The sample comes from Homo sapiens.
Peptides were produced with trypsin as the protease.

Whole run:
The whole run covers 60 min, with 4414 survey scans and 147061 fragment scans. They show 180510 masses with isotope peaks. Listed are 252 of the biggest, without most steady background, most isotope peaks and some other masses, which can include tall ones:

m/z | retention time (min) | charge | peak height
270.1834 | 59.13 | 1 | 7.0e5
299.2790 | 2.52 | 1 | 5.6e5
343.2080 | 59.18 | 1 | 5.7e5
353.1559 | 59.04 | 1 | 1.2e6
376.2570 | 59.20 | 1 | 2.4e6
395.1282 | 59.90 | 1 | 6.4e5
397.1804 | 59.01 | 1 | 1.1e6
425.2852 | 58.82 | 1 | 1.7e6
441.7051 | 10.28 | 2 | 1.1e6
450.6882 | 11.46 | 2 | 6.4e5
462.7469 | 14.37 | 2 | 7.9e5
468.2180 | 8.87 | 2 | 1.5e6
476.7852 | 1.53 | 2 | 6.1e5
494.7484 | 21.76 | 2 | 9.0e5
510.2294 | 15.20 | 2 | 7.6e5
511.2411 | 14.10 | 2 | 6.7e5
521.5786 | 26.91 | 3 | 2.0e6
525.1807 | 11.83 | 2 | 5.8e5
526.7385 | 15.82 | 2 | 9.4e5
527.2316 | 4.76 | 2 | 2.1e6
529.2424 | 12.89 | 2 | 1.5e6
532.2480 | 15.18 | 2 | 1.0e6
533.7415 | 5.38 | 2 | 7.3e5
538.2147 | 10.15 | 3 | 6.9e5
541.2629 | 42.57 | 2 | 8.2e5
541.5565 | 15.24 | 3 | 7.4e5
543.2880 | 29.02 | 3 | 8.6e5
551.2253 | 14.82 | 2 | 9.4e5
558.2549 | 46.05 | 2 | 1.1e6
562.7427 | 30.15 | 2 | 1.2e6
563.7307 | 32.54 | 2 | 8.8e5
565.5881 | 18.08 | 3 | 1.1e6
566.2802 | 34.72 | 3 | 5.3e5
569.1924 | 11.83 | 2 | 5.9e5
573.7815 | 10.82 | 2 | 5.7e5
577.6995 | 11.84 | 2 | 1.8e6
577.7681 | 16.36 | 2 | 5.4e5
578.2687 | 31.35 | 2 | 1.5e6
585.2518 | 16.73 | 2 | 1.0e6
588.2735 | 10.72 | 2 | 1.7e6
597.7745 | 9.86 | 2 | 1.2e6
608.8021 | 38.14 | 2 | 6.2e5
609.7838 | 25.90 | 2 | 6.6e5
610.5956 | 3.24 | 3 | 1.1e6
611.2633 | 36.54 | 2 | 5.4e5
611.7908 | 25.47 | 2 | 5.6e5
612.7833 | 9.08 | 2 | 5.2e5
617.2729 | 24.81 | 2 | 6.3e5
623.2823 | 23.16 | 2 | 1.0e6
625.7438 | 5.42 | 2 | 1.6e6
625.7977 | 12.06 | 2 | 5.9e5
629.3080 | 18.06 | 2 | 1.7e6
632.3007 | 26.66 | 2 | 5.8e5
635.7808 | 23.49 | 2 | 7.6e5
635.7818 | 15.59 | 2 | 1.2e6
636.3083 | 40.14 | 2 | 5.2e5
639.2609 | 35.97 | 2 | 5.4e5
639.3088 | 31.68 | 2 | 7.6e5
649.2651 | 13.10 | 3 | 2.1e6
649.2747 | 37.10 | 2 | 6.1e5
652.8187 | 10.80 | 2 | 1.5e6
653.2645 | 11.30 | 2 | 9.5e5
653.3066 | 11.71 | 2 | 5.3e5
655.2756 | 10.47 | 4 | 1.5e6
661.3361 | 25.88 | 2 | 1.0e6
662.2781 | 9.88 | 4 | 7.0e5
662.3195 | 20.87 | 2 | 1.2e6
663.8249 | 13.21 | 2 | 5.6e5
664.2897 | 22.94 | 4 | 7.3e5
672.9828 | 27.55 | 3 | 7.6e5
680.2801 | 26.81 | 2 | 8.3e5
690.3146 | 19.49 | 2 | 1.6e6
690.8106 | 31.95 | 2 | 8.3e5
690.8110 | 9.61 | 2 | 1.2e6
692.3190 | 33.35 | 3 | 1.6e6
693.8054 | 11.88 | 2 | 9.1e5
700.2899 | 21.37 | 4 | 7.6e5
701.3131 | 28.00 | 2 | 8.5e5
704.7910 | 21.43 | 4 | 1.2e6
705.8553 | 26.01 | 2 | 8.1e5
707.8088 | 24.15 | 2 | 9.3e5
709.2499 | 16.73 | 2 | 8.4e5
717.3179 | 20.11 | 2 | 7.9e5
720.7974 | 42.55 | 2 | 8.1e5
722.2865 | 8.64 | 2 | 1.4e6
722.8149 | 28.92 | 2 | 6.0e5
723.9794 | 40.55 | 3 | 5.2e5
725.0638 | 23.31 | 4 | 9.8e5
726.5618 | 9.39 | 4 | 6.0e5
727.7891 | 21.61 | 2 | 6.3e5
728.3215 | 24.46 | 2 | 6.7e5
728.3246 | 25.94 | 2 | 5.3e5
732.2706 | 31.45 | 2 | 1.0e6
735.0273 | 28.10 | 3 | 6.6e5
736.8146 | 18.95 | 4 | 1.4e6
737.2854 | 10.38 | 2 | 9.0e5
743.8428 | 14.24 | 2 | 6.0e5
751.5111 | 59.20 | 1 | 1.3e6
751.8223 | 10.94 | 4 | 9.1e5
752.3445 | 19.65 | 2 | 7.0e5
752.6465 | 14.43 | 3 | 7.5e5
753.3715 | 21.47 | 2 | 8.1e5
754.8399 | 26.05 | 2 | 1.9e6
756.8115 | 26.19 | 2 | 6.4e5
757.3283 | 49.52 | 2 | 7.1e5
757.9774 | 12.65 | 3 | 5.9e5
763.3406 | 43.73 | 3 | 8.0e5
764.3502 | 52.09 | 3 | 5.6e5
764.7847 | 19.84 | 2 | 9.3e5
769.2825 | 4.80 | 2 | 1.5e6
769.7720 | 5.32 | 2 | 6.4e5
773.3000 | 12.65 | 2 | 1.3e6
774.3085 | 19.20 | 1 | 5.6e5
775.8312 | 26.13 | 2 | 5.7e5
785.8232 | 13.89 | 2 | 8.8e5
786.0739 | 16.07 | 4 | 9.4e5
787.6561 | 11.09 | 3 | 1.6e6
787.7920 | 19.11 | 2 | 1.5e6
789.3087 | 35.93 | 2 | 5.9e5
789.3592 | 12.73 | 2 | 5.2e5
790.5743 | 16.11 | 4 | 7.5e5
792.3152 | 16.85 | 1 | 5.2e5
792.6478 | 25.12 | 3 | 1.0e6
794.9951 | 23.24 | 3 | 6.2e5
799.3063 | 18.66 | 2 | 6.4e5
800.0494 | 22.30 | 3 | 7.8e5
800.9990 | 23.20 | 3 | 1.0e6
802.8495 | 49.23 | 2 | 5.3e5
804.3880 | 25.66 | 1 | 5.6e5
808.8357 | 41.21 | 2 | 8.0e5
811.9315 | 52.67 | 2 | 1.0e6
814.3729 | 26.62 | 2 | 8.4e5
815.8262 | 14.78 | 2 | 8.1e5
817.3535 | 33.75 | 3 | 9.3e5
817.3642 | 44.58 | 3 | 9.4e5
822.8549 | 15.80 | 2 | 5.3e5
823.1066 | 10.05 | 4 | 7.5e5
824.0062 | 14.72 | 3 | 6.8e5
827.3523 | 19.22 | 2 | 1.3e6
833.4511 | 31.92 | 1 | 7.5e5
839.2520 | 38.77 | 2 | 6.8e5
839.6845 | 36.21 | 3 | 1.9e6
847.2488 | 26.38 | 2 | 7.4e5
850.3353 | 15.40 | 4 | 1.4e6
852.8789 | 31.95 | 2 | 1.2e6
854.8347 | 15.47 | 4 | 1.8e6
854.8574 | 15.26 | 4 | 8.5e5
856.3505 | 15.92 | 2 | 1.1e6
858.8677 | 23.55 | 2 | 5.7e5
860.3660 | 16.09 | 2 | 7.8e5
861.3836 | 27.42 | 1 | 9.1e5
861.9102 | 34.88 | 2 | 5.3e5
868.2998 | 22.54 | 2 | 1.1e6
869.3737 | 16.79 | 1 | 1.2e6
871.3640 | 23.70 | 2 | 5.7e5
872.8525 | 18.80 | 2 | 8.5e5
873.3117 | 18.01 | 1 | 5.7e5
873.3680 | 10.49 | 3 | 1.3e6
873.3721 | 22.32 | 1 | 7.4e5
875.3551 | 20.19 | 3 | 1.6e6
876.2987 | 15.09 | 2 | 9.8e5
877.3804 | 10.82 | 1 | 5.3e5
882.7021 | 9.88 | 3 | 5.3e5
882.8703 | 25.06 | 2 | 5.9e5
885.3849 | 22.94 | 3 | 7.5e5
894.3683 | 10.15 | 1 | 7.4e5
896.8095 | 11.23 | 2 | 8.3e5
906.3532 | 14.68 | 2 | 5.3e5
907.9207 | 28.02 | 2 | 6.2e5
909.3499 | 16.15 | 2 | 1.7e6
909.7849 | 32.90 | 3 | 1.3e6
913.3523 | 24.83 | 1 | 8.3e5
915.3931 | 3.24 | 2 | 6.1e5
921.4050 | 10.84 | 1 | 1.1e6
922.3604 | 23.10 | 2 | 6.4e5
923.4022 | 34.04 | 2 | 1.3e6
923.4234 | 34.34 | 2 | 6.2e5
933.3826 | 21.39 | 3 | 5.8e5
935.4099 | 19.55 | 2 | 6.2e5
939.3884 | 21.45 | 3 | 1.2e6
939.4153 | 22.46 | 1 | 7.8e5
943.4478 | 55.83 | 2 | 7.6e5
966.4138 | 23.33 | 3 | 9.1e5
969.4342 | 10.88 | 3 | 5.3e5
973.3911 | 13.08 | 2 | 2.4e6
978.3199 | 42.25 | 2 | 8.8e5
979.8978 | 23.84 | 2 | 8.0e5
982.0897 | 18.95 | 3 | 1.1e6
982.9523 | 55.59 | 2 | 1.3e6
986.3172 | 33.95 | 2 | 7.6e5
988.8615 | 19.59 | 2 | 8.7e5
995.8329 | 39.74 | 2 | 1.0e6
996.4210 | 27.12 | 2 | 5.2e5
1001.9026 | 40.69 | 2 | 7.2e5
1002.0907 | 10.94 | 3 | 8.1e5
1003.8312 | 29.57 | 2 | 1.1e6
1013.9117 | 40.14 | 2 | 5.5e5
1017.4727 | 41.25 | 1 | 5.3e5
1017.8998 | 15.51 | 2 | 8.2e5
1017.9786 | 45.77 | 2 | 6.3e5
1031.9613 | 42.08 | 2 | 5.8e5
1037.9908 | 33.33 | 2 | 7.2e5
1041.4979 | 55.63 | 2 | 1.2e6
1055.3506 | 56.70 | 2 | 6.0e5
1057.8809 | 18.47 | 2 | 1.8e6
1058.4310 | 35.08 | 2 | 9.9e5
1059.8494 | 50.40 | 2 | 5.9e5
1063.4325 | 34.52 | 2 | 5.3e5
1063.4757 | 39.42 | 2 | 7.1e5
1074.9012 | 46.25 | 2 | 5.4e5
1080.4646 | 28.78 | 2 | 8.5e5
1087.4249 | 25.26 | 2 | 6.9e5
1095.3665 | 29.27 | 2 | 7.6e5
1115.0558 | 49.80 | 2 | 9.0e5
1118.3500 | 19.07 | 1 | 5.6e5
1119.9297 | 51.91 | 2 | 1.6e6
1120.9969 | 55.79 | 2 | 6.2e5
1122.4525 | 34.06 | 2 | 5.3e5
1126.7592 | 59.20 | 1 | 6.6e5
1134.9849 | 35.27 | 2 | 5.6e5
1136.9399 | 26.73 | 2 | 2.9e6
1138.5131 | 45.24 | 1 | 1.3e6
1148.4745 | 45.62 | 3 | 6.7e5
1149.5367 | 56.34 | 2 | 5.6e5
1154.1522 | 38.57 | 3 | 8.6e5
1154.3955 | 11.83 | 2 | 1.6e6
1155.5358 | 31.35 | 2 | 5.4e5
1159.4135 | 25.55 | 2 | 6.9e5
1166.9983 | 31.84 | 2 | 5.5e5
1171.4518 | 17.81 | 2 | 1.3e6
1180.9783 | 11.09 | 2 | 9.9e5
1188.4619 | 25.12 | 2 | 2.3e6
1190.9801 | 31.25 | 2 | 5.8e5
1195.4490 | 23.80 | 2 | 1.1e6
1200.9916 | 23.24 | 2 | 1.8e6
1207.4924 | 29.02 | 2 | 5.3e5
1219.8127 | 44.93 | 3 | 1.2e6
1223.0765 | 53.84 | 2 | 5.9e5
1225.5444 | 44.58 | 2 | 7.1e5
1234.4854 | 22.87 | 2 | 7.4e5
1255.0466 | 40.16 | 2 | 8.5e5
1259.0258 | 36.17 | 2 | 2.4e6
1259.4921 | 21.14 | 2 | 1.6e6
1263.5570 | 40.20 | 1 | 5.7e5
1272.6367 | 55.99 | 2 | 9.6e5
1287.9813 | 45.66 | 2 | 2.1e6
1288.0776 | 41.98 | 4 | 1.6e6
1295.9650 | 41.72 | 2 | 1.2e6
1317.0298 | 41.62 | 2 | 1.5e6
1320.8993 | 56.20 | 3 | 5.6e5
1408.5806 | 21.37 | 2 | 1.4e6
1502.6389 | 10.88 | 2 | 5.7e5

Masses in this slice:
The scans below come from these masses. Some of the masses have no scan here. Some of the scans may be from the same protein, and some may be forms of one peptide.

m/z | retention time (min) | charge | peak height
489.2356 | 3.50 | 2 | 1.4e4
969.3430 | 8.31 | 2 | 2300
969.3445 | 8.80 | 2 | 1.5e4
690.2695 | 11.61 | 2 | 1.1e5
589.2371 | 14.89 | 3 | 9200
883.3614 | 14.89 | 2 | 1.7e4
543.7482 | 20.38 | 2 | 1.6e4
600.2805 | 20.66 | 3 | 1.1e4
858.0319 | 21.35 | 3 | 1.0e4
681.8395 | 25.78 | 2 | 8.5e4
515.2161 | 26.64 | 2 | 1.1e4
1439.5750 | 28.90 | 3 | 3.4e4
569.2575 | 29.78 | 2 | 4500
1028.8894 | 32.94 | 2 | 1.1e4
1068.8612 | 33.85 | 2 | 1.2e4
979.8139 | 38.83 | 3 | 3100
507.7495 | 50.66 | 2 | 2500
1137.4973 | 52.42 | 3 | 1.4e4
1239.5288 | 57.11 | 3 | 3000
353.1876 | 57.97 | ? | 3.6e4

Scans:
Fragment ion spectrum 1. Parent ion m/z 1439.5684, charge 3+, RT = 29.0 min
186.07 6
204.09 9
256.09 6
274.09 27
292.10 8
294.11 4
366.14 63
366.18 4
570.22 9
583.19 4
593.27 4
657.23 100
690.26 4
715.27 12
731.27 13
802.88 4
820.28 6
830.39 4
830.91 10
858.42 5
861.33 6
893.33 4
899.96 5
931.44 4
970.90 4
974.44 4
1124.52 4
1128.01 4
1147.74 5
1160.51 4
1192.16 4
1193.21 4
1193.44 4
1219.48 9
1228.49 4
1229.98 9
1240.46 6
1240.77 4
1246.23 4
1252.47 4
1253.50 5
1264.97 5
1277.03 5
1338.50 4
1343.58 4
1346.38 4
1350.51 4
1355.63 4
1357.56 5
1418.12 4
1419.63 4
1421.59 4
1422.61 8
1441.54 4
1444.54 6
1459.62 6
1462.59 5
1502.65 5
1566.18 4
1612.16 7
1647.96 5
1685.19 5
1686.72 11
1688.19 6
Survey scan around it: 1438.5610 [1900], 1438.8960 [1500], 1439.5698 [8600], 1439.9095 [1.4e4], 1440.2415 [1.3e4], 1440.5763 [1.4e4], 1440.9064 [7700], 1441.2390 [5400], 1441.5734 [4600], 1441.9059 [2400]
Peaks accounted for: no ion series assigned
Best match: no confident match

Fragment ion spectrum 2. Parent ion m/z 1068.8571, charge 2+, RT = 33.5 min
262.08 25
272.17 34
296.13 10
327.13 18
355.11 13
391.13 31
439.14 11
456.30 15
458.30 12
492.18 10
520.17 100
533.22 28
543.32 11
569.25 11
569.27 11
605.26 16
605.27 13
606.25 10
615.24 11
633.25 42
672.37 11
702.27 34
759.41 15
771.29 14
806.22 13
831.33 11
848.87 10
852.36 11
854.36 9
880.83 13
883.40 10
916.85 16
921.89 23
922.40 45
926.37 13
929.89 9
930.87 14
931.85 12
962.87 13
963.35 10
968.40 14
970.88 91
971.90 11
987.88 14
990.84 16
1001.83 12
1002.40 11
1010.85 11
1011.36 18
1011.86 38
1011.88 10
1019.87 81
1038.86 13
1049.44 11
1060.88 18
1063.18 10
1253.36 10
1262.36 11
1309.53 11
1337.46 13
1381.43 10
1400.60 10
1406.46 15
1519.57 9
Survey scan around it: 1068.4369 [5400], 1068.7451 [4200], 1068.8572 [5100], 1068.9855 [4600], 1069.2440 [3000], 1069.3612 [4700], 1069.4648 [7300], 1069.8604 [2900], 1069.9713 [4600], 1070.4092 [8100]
Peaks accounted for:
b2: 262.08
y2: 272.17
b3-CH4SO: 327.13
b3: 391.13
y4: 456.30
a4: 492.18
b4: 520.17
y5: 543.32
b5-CH4SO: 569.25
a5: 605.26
b5-H2O: 615.24
b5: 633.25
y6: 672.37
b6-H3PO4: 702.27
y7: 759.41
precursor-H3PO4^2: 1019.87
y11: 1337.46
y12-H3PO4: 1406.46
y13-H3PO4: 1519.57
Best match: M[Oxidation]NEEIS[Phospho]S[Phospho]DS[Phospho]ESESLAPR
Reliability: likely
Lower-ranked matches: M[Oxidation]NEEIS[Phospho]SDS[Phospho]ES[Phospho]ESLAPR (unlikely); M[Oxidation]NEEIS[Phospho]S[Phospho]DSES[Phospho]ESLAPR (unlikely)
Positional isomers that this scan does not fully resolve.

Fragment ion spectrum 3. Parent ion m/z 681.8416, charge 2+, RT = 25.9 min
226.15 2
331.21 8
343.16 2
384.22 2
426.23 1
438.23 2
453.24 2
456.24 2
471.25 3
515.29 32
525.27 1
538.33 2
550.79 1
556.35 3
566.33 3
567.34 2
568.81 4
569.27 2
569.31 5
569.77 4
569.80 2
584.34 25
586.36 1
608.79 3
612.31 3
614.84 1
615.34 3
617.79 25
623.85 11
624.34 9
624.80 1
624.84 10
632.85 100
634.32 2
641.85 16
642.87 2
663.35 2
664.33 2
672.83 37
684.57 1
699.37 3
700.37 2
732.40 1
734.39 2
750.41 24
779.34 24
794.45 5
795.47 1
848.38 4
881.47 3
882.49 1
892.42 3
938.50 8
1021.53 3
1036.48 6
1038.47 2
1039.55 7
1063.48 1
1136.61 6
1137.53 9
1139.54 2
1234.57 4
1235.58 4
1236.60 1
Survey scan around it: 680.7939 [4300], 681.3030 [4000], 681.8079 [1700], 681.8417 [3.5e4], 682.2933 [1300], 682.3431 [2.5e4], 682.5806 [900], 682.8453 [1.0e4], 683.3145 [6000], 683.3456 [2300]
Peaks accounted for:
b2: 226.15
y3: 331.21
PTGS internal: 343.16
b4: 384.22
b5-H2O: 453.24
PTGSL internal: 456.24
b5: 471.25
y5: 515.29
a6: 556.35
b6-H2O: 566.33
y12-H3PO4^2: 568.81
y11^2: 569.27
y12-H3PO4^2 isotope: 569.31
b6: 584.34
y12-H2O^2: 608.79
y12^2: 617.79
precursor-H3PO4^2: 632.85
precursor-H2O^2: 672.83
b8-H3PO4: 750.41
y7: 779.34
y8-H3PO4: 794.45
b8: 848.38
y9-H3PO4: 881.47
y8: 892.42
y10-H3PO4: 938.50
y10: 1036.48
y11-H3PO4: 1039.55
y12-H3PO4: 1136.61
y11: 1137.53
y12: 1234.57
y12 isotope: 1235.58
Best match: KPTGSLPS[Phospho]PSGVR
Reliability: confident

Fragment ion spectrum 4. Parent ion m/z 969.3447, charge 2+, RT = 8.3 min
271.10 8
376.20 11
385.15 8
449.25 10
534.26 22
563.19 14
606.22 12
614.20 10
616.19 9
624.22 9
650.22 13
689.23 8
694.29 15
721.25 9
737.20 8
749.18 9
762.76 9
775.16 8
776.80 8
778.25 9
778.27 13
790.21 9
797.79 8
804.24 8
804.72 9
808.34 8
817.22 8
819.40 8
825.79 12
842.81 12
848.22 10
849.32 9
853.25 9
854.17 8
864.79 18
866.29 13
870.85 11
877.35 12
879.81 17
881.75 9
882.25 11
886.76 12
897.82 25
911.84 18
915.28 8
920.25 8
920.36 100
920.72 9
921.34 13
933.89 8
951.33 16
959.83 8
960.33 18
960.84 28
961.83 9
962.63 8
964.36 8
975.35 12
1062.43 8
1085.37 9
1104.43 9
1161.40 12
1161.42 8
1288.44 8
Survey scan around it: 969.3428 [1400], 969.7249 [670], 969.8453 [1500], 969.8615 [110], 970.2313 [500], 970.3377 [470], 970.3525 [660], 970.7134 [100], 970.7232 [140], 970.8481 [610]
Peaks accounted for:
b4-H2O: 271.10
y4: 376.20
b6-H2O: 385.15
y6: 534.26
b7: 563.19
b8: 650.22
b9-H2O: 689.23
y7: 694.29
b10: 778.27
y8: 808.34
y9-H3PO4: 877.35
precursor-H3PO4^2: 920.36
precursor-H2O^2: 960.33
precursor-NH3^2: 960.84
y9: 975.35
y12-H3PO4: 1062.43
y11-H2O: 1085.37
Best match: SGGSGGC[Carbamidomethyl]SGAGGAS[Phospho]NC[Carbamidomethyl]GTGSGR
Reliability: probable

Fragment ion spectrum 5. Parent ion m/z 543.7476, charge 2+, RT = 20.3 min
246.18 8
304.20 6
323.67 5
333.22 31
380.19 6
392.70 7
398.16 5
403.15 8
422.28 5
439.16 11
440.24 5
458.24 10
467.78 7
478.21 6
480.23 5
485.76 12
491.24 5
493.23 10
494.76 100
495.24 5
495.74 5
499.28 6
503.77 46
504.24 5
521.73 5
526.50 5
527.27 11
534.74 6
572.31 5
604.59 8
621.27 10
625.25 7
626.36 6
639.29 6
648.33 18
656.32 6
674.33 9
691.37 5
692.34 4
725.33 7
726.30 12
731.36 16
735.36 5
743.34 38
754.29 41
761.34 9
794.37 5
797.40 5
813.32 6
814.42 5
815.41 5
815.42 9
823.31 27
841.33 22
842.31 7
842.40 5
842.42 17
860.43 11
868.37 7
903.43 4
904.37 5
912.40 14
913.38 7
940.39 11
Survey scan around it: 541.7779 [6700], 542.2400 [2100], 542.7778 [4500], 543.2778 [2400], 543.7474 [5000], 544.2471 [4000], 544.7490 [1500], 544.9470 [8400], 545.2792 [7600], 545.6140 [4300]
Peaks accounted for:
y2: 246.18
y3: 333.22
y7^2: 493.23
precursor-H3PO4^2: 494.76
b4-H3PO4: 527.27
precursor-H2O^2: 534.74
b4: 625.25
y5: 648.33
b5-H3PO4: 656.32
a5: 726.30
y6-H3PO4: 731.36
b6-H3PO4: 743.34
b5: 754.29
b6-H2O: 823.31
b6: 841.33
b7-H3PO4: 842.42
a7: 912.40
b7: 940.39
Best match: TRT[Phospho]WESVK
Reliability: likely
Lower-ranked matches: T[Phospho]RTWESVK (unlikely)
Positional isomers that this scan does not fully resolve.

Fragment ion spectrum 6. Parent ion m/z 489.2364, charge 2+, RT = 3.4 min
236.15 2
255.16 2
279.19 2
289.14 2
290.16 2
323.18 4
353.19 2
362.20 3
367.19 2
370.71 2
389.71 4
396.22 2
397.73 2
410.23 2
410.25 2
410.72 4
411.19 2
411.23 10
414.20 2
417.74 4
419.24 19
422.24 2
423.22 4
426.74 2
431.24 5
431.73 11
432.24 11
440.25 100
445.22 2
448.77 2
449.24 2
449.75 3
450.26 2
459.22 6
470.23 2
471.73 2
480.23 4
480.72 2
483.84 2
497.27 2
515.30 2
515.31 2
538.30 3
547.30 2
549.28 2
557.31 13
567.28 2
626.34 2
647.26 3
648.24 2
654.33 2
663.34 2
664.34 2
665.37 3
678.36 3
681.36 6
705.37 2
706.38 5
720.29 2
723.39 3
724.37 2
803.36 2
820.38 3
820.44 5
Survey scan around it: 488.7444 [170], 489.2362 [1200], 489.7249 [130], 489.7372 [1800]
Peaks accounted for:
b2-H2O: 236.15
b3-H3PO4: 323.18
b6-H3PO4^2: 353.19
y6-H3PO4^2: 362.20
y6^2: 411.19
precursor-H3PO4^2: 440.25
precursor-H2O^2: 480.23
precursor-NH3^2: 480.72
b5-H3PO4: 549.28
y4: 557.31
y5-H3PO4: 626.34
b5: 647.26
b6-H3PO4: 705.37
y6-H3PO4: 723.39
b6: 803.36
Best match: RPS[Phospho]PERR
Reliability: confident

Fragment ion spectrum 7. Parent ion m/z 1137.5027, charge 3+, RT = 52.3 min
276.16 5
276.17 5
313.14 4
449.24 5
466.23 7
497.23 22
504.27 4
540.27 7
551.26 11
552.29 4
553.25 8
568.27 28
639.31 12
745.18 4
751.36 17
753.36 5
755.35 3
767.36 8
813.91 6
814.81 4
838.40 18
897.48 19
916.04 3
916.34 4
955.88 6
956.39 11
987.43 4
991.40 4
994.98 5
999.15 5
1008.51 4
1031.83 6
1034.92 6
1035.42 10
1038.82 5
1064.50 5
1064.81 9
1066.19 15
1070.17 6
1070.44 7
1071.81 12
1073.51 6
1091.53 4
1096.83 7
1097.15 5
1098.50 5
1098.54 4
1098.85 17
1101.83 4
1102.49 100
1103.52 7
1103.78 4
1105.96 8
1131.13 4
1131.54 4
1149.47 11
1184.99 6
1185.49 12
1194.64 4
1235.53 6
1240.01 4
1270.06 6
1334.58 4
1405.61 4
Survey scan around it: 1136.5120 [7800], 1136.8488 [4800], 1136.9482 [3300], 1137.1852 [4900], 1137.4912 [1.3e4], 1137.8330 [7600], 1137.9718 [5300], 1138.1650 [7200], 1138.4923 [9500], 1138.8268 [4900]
Peaks accounted for: no ion series assigned
Best match: no confident match

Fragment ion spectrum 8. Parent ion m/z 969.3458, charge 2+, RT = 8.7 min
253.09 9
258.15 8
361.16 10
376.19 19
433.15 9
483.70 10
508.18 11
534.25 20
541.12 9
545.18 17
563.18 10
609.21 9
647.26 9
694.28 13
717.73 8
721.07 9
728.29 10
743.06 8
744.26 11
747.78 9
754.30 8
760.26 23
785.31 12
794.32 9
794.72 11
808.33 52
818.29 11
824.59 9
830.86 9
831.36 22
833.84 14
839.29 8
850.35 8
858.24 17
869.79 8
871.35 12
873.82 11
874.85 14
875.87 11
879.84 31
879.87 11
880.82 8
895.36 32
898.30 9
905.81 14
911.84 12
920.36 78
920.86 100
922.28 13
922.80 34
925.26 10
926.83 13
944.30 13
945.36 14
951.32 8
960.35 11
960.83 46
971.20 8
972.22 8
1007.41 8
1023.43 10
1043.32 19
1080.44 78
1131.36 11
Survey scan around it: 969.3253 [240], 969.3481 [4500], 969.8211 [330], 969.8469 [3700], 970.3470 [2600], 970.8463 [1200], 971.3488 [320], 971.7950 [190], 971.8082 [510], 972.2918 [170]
Same precursor as scan 4 and at about the same time. A modification may sit on another residue here, which would move the fragments between the two sites. Shared peaks include scan 4's b7, y4, y6 and y8.
Peaks accounted for:
y4: 376.19
ASNC[Carbamidomethyl] internal: 433.15
y6: 534.25
b7-H2O: 545.18
b7: 563.18
y17-H3PO4^2: 747.78
b10-H3PO4: 760.26
y8: 808.33
b10: 858.24
y9: 895.36
precursor-H3PO4^2: 920.36
precursor-H3PO4^2 isotope: 920.86
precursor-NH3^2: 960.83
y11: 1023.43
b13: 1043.32
y12: 1080.44
Best match: SGGSGGC[Carbamidomethyl]S[Phospho]GAGGASNC[Carbamidomethyl]GTGSGR
Reliability: likely
Lower-ranked matches: S[Phospho]GGSGGC[Carbamidomethyl]SGAGGASNC[Carbamidomethyl]GTGSGR (unlikely); SGGS[Phospho]GGC[Carbamidomethyl]SGAGGASNC[Carbamidomethyl]GTGSGR (unlikely)
Positional isomers that this scan does not fully resolve.

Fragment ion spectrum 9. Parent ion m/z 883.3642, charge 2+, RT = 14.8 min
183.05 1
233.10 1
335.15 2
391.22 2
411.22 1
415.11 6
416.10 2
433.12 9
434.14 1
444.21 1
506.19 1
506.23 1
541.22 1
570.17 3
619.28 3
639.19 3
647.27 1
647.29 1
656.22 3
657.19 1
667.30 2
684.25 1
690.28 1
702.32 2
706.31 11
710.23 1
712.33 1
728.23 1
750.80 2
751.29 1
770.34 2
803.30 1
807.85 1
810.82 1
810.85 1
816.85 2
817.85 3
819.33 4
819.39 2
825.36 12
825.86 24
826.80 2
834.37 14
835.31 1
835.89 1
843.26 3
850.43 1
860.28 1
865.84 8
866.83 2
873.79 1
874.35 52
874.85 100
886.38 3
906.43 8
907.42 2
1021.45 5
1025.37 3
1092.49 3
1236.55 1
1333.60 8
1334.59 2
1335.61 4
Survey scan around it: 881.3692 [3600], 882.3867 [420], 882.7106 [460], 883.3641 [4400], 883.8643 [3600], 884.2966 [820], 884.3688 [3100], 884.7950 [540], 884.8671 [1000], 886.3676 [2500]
Peaks accounted for:
b3-H2O: 415.11
b3-NH3: 416.10
b3: 433.12
b5-NH3: 570.17
y5: 619.28
b7-H3PO4: 647.29
b6-H2O: 656.22
b6-NH3: 657.19
y13^2: 667.30
y6: 706.31
b7-NH3: 728.23
y14^2: 750.80
y15-H3PO4^2: 770.34
y15-NH3^2: 810.82
y15^2: 819.33
y7: 819.39
precursor-H3PO4^2: 834.37
b8-NH3: 843.26
b8: 860.28
precursor-H2O^2: 874.35
precursor-NH3^2: 874.85
y8: 906.43
y9: 1021.45
y10: 1092.49
y12: 1236.55
y13: 1333.60
Best match: QHS[Phospho]PGSADSLSNDSQR
Reliability: confident

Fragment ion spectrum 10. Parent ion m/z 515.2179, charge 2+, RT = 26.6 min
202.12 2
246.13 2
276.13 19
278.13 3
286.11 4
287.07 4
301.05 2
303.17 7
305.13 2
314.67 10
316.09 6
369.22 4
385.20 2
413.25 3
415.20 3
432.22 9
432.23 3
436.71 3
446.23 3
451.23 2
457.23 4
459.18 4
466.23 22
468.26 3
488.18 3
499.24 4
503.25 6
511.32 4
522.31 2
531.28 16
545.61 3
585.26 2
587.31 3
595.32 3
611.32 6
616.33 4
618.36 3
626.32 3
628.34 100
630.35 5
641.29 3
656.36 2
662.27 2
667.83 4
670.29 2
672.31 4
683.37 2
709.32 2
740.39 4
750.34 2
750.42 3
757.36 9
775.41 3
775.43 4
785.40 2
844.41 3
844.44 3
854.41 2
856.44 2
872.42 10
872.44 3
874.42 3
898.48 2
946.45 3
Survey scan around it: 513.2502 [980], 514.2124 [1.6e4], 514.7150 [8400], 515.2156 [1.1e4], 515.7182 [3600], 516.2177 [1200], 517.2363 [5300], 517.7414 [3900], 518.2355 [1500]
Peaks accounted for:
y2: 303.17
y5^2: 314.67
y3-NH3: 415.20
y3: 432.22
precursor-H3PO4^2: 466.23
y4: 531.28
y5-NH3: 611.32
y5: 628.34
y6: 775.41
y7-H2O: 844.44
Best match: S[Phospho]SFPVEQR
Reliability: possible
Lower-ranked matches: SS[Phospho]FPVEQR (possible)
Positional isomers that this scan does not fully resolve.

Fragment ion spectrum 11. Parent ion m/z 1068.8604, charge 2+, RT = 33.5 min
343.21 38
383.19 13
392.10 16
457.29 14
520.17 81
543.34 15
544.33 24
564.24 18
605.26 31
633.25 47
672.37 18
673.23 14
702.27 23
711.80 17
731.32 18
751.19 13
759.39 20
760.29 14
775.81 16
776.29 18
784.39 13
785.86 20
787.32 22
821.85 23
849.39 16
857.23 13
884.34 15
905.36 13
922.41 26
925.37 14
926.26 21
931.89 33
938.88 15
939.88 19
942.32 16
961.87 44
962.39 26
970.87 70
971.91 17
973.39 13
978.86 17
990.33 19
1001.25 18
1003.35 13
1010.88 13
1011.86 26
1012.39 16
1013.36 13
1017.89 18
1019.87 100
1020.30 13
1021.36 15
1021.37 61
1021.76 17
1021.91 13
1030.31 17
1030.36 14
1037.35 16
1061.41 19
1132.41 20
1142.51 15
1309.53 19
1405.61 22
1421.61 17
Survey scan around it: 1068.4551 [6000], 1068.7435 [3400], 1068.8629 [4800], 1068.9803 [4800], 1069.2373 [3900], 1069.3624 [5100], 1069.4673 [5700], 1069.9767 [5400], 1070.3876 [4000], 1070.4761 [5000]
Peaks accounted for:
y3: 343.21
b4: 520.17
a5: 605.26
b5: 633.25
y6: 672.37
b6-H3PO4: 702.27
y7: 759.39
y13-H3PO4^2: 760.29
precursor-H3PO4^2: 1019.87
Best match: M[Oxidation]NEEIS[Phospho]S[Phospho]DS[Phospho]ESESLAPR
Reliability: possible
Lower-ranked matches: M[Oxidation]NEEIS[Phospho]S[Phospho]DSES[Phospho]ESLAPR (unlikely); M[Oxidation]NEEIS[Phospho]SDS[Phospho]ES[Phospho]ESLAPR (unlikely); M[Oxidation]NEEISS[Phospho]DS[Phospho]ES[Phospho]ESLAPR (unlikely)
Positional isomers that this scan does not fully resolve.

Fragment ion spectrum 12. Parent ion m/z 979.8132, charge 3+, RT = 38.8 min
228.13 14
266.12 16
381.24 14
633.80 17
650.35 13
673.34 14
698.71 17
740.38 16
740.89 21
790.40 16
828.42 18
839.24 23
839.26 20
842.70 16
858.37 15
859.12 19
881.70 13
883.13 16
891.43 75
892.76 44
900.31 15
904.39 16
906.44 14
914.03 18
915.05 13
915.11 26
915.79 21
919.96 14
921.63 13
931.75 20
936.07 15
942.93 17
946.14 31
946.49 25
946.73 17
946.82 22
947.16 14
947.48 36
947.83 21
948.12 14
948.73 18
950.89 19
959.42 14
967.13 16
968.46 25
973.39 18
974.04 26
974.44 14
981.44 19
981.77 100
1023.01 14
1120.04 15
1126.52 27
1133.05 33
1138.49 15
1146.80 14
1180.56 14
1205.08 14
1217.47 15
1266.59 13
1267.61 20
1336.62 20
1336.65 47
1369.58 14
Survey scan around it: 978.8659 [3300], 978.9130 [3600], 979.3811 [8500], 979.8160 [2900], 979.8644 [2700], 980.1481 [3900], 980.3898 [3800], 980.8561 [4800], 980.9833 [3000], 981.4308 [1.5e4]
Peaks accounted for:
b3: 266.12
b8: 673.34
y14-NH3^2: 858.37
y25^3: 891.43
b19^2: 906.44
y26^3: 915.11
precursor-H3PO4^3: 947.16
y9: 1126.52
y20^2: 1133.05
y25^2: 1336.65
Best match: GHAPPAAAPGPAPLSS[Phospho]PVREPPQLEEER
Reliability: possible
Lower-ranked matches: GHAPPAAAPGPAPLS[Phospho]SPVREPPQLEEER (unlikely)
Positional isomers that this scan does not fully resolve.

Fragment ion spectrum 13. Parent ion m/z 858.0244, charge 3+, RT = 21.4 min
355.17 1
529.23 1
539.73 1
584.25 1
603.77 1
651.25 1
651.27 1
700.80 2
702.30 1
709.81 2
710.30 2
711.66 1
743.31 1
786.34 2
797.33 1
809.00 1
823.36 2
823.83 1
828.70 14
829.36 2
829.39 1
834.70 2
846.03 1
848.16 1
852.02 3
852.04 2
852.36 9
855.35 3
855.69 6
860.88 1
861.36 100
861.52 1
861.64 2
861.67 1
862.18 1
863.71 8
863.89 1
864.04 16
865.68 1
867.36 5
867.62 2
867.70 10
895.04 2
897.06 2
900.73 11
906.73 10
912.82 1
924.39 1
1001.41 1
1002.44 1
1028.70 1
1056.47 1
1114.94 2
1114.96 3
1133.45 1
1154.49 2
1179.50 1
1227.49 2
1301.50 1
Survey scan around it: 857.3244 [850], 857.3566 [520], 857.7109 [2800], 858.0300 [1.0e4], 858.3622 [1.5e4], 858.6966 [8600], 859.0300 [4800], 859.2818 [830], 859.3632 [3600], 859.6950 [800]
Peaks accounted for: no ion series assigned
Best match: none found

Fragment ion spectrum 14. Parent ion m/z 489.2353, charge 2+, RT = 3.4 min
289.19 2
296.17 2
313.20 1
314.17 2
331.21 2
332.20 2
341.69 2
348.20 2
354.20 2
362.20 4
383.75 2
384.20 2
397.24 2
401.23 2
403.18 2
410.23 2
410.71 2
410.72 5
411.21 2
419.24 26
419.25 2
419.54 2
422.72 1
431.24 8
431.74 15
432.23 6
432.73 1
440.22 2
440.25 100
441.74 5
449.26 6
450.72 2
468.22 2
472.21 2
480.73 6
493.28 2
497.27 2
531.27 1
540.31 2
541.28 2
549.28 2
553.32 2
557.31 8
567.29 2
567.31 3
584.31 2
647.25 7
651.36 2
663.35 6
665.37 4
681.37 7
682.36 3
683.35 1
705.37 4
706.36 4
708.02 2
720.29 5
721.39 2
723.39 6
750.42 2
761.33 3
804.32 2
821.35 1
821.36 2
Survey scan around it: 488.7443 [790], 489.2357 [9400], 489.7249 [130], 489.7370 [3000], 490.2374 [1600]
Peaks accounted for:
y2: 331.21
y6-H3PO4^2: 362.20
precursor-H3PO4^2: 440.25
precursor-NH3^2: 480.73
b5-H3PO4: 549.28
y4: 557.31
b5: 647.25
b6-H3PO4: 705.37
y6-H3PO4: 723.39
y6: 821.36
Best match: RPS[Phospho]PERR
Reliability: probable

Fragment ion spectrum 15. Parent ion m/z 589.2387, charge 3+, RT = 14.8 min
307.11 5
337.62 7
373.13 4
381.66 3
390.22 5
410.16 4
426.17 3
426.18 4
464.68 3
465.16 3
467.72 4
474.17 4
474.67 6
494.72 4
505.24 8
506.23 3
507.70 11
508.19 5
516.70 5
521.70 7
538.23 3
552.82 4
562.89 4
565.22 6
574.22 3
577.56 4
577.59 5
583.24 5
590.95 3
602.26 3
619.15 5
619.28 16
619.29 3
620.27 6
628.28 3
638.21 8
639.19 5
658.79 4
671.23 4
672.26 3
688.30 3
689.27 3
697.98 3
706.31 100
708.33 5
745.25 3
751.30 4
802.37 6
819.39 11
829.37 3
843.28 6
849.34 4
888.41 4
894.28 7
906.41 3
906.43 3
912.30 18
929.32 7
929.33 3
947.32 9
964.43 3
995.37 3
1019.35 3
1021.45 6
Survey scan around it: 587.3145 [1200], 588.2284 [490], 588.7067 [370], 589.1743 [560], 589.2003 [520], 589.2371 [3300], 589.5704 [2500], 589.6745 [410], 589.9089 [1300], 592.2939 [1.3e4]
The same neutral mass as scan 9, in a different charge state and at about the same time. Shared peaks include that scan's y5, y6, y7, y8 and y9.
Peaks accounted for:
b6^2: 337.62
b7^2: 373.13
b8-H3PO4^2: 381.66
b9-H2O^2: 465.16
b9^2: 474.17
y4: 505.24
b10-H2O^2: 521.70
y10-NH3^2: 538.23
b11-H2O^2: 565.22
b11^2: 574.22
precursor-H2O^3: 583.24
y5-NH3: 602.26
y5: 619.28
y13-NH3^2: 658.79
y6-H2O: 688.30
y6: 706.31
y7-NH3: 802.37
y7: 819.39
b8-NH3: 843.28
b9-H3PO4: 849.34
y8-H2O: 888.41
y8: 906.43
b9-H2O: 929.32
b9: 947.32
y9: 1021.45
Best match: QHS[Phospho]PGSADSLSNDSQR
Reliability: likely
Lower-ranked matches: QHSPGS[Phospho]ADSLSNDSQR (unlikely)
Positional isomers that this scan does not fully resolve.

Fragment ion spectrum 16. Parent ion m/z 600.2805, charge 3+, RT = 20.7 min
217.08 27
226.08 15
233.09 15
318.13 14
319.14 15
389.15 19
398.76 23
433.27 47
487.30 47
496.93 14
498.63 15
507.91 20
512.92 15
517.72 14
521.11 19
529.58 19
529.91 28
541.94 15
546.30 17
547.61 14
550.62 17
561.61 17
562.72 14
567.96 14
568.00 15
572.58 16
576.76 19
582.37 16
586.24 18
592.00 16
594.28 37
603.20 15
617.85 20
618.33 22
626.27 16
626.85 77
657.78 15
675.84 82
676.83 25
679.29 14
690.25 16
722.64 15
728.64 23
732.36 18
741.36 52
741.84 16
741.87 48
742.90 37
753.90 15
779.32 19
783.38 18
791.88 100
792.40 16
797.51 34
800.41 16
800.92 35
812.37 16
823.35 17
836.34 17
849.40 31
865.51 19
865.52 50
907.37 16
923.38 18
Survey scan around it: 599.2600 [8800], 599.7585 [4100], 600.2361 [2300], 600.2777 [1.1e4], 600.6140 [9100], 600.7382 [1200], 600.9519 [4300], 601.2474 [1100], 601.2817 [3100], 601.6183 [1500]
Peaks accounted for: no ion series assigned
Best match: no reliable match

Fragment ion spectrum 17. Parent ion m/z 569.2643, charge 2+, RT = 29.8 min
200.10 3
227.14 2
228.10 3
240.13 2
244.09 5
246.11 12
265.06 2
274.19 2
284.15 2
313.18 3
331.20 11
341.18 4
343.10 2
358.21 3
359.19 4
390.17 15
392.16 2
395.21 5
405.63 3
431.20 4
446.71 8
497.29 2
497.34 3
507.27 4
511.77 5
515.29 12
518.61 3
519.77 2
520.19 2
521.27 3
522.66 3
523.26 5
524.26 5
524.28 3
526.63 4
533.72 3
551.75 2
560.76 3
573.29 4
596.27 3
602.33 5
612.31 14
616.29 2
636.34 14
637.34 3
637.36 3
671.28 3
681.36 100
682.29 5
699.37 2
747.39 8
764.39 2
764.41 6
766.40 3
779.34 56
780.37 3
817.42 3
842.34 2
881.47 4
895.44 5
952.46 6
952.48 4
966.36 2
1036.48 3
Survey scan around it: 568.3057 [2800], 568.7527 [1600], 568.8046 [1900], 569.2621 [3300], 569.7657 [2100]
Against scan 3, this peptide measures about 225.15 Da lighter. The peaks in common include scan 3's y5, y7 and y10. Shifted by that mass: that scan's b6 to 359.19 (b4 here).
Peaks accounted for:
b3-H2O: 228.10
b3: 246.11
PS[Phospho] internal: 265.06
y2: 274.19
a4: 331.20
b4: 359.19
y7^2: 390.17
y8^2: 446.71
y5: 515.29
precursor-NH3^2: 560.76
y7-H3PO4: 681.36
y6: 682.29
y7: 779.34
y10: 1036.48
Best match: TGSLPS[Phospho]PSGVR
Reliability: confident

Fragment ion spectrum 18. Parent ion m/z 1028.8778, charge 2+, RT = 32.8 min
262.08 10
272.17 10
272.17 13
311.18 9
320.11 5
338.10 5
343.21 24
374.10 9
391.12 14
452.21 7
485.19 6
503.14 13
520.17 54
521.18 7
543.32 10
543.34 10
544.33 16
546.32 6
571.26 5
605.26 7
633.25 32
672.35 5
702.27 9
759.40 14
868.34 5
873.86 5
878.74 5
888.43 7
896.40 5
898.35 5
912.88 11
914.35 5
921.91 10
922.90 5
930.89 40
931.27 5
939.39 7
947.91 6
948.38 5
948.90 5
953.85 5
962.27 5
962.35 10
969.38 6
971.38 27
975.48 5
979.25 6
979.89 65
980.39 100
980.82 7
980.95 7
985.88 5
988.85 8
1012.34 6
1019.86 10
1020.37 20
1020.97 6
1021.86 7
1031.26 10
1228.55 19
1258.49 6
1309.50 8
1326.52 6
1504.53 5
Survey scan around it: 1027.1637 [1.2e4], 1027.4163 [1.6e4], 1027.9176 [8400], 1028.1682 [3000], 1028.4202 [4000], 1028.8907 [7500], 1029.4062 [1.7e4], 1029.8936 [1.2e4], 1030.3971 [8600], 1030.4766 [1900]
Peaks accounted for:
y2: 272.17
y3: 343.21
b3-NH3: 374.10
b3: 391.12
b4-NH3: 503.14
b4: 520.17
y5: 543.32
a5: 605.26
b5: 633.25
b6-H3PO4: 702.27
y7: 759.40
y8: 888.43
y15^2: 898.35
y9: 975.48
precursor-H3PO4^2: 979.89
precursor-H3PO4^2 isotope: 980.39
precursor-H2O^2: 1019.86
precursor-NH3^2: 1020.37
y12-H3PO4: 1326.52
Best match: M[Oxidation]NEEIS[Phospho]S[Phospho]DSESESLAPR
Reliability: probable

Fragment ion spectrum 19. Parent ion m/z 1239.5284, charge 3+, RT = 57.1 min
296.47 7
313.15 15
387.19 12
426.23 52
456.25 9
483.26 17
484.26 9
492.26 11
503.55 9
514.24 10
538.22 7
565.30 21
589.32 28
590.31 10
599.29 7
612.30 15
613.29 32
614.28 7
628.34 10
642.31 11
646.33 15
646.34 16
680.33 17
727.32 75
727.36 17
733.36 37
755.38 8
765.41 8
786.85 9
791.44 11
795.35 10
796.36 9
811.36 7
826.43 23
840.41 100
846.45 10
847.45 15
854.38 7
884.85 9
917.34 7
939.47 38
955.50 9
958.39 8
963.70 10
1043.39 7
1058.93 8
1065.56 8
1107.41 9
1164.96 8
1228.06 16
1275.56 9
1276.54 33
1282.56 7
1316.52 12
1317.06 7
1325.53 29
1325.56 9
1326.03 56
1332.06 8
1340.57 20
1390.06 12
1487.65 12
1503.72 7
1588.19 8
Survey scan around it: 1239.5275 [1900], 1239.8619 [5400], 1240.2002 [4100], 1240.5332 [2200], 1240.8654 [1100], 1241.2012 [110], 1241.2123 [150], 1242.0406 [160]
Peaks accounted for:
b3: 313.15
ELSG internal: 387.19
b4: 426.23
DLVQ internal: 456.25
b5: 483.26
y4: 492.26
PPELQ internal: 565.30
b6: 612.30
y6: 646.33
b7: 727.32
y7: 733.36
b8: 840.41
y8: 846.45
y16^2: 884.85
b9: 939.47
y19^2: 1043.39
y20^2: 1107.41
y24-H3PO4^2: 1276.54
y24-H2O^2: 1316.52
y24^2: 1325.53
y24^2 isotope: 1326.03
y25-H3PO4^2: 1340.57
Best match: [Acetyl]-AQALGEDLVQPPELQDDSSSLGS[Phospho]DS[Phospho]ELSGPGPYR
Reliability: unlikely
Lower-ranked matches: [Acetyl]-AQALGEDLVQPPELQDDSSS[Phospho]LGSDS[Phospho]ELSGPGPYR (unlikely); [Acetyl]-AQALGEDLVQPPELQDDSS[Phospho]SLGSDS[Phospho]ELSGPGPYR (unlikely); [Acetyl]-AQALGEDLVQPPELQDDSS[Phospho]S[Phospho]LGSDSELSGPGPYR (unlikely)
Positional isomers that this scan does not fully resolve.

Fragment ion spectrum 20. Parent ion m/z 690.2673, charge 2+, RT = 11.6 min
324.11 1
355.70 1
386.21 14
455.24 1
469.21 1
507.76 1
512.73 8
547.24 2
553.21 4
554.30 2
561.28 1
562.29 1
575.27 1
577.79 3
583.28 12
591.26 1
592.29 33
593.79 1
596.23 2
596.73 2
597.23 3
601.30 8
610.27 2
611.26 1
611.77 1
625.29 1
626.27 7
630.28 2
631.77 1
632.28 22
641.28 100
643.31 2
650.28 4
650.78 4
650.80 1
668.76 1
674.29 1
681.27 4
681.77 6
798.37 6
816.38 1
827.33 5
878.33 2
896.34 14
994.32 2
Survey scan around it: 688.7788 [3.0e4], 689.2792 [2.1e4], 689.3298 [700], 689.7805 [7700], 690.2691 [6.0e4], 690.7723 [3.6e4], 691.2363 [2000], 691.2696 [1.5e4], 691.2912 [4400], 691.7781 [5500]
Peaks accounted for:
y7-H3PO4^2: 355.70
y4: 386.21
y5-H3PO4: 455.24
y8^2: 469.21
y9^2: 512.73
y10-H3PO4^2: 547.24
y5: 553.21
y6-H3PO4: 554.30
y10^2: 596.23
b6-H3PO4: 630.28
precursor-H3PO4^2: 641.28
precursor-H2O^2: 681.27
precursor-NH3^2: 681.77
b7: 827.33
b8-H3PO4: 896.34
b8: 994.32
Best match: TSS[Phospho]SERVS[Phospho]PGGR
Reliability: probable
Lower-ranked matches: TSSS[Phospho]ERVS[Phospho]PGGR (unlikely)
Positional isomers that this scan does not fully resolve.

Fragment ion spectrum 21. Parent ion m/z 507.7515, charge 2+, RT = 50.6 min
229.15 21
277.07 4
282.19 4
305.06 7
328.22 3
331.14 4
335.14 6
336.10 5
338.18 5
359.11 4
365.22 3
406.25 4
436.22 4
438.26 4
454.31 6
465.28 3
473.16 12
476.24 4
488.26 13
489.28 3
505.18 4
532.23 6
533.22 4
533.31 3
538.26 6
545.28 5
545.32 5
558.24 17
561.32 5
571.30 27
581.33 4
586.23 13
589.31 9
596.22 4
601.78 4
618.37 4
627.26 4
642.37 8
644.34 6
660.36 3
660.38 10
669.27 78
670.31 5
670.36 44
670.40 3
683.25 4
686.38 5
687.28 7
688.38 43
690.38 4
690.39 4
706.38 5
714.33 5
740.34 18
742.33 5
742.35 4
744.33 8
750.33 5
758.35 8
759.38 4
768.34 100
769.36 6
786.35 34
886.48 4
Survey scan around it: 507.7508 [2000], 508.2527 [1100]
Peaks accounted for:
y2: 229.15
a2: 277.07
b2: 305.06
y3: 328.22
b6-H2O^2: 335.14
b4: 473.16
b5-H3PO4: 488.26
a5: 558.24
b5: 586.23
b6-H3PO4: 589.31
b6-H2O: 669.27
b6: 687.28
b7-H3PO4: 688.38
a7: 758.35
b7-H2O: 768.34
b7: 786.35
Best match: HS[Phospho]PALTVPL
Reliability: confident

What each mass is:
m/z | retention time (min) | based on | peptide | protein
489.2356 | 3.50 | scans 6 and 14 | RPS[Phospho]PERR | CBFA2T2
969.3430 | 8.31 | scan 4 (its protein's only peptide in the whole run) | SGGSGGC[Carbamidomethyl]SGAGGAS[Phospho]NC[Carbamidomethyl]GTGSGR | SPCS2 (rests on one peptide)
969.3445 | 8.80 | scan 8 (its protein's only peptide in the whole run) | SGGSGGC[Carbamidomethyl]S[Phospho]GAGGASNC[Carbamidomethyl]GTGSGR (site uncertain) | SPCS2 (rests on one peptide)
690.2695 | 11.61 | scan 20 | TSS[Phospho]SERVS[Phospho]PGGR (site uncertain) | EML1
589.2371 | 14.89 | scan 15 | QHS[Phospho]PGSADSLSNDSQR (site uncertain) | CBFA2T2
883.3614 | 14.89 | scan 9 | QHS[Phospho]PGSADSLSNDSQR | CBFA2T2
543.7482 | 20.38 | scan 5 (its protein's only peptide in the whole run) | TRT[Phospho]WESVK (site uncertain) | NUDT5 (rests on one peptide)
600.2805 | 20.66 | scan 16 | unlabelled | -
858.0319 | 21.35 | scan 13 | unlabelled | -
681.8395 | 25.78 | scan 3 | KPTGSLPS[Phospho]PSGVR | EML1
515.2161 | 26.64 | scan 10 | S[Phospho]SFPVEQR (site uncertain) | SIK2
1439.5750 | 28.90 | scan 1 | unlabelled | -
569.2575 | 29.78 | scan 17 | TGSLPS[Phospho]PSGVR | EML1
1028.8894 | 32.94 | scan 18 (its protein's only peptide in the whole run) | M[Oxidation]NEEIS[Phospho]S[Phospho]DSESESLAPR | RRP9 (rests on one peptide)
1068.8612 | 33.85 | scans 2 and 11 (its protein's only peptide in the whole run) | M[Oxidation]NEEIS[Phospho]S[Phospho]DS[Phospho]ESESLAPR (site uncertain) | RRP9 (rests on one peptide)
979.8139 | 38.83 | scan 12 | GHAPPAAAPGPAPLSS[Phospho]PVREPPQLEEER (only a guess) | TMEM163, if the peptide is right
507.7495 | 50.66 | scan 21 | HS[Phospho]PALTVPL | CBFA2T2
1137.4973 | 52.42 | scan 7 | unlabelled | -
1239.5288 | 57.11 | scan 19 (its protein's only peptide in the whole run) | [Acetyl]-AQALGEDLVQPPELQDDSSSLGS[Phospho]DS[Phospho]ELSGPGPYR (only a guess) | TBC1D10C, if the peptide is right (rests on one peptide)
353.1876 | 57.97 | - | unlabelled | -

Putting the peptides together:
- Scans 3, 17 and 20: 3 peptides of Echinoderm microtubule-associated protein-like 1 (EML1, O00423). These scans cover residues 106-118 and 133-144 of its 815 residues.
- Scans 6, 9, 14, 15 and 21: 3 peptides of Protein CBFA2T2 (CBFA2T2, O43439). These scans cover residues 235-241, 269-277 and 407-422 of its 604 residues.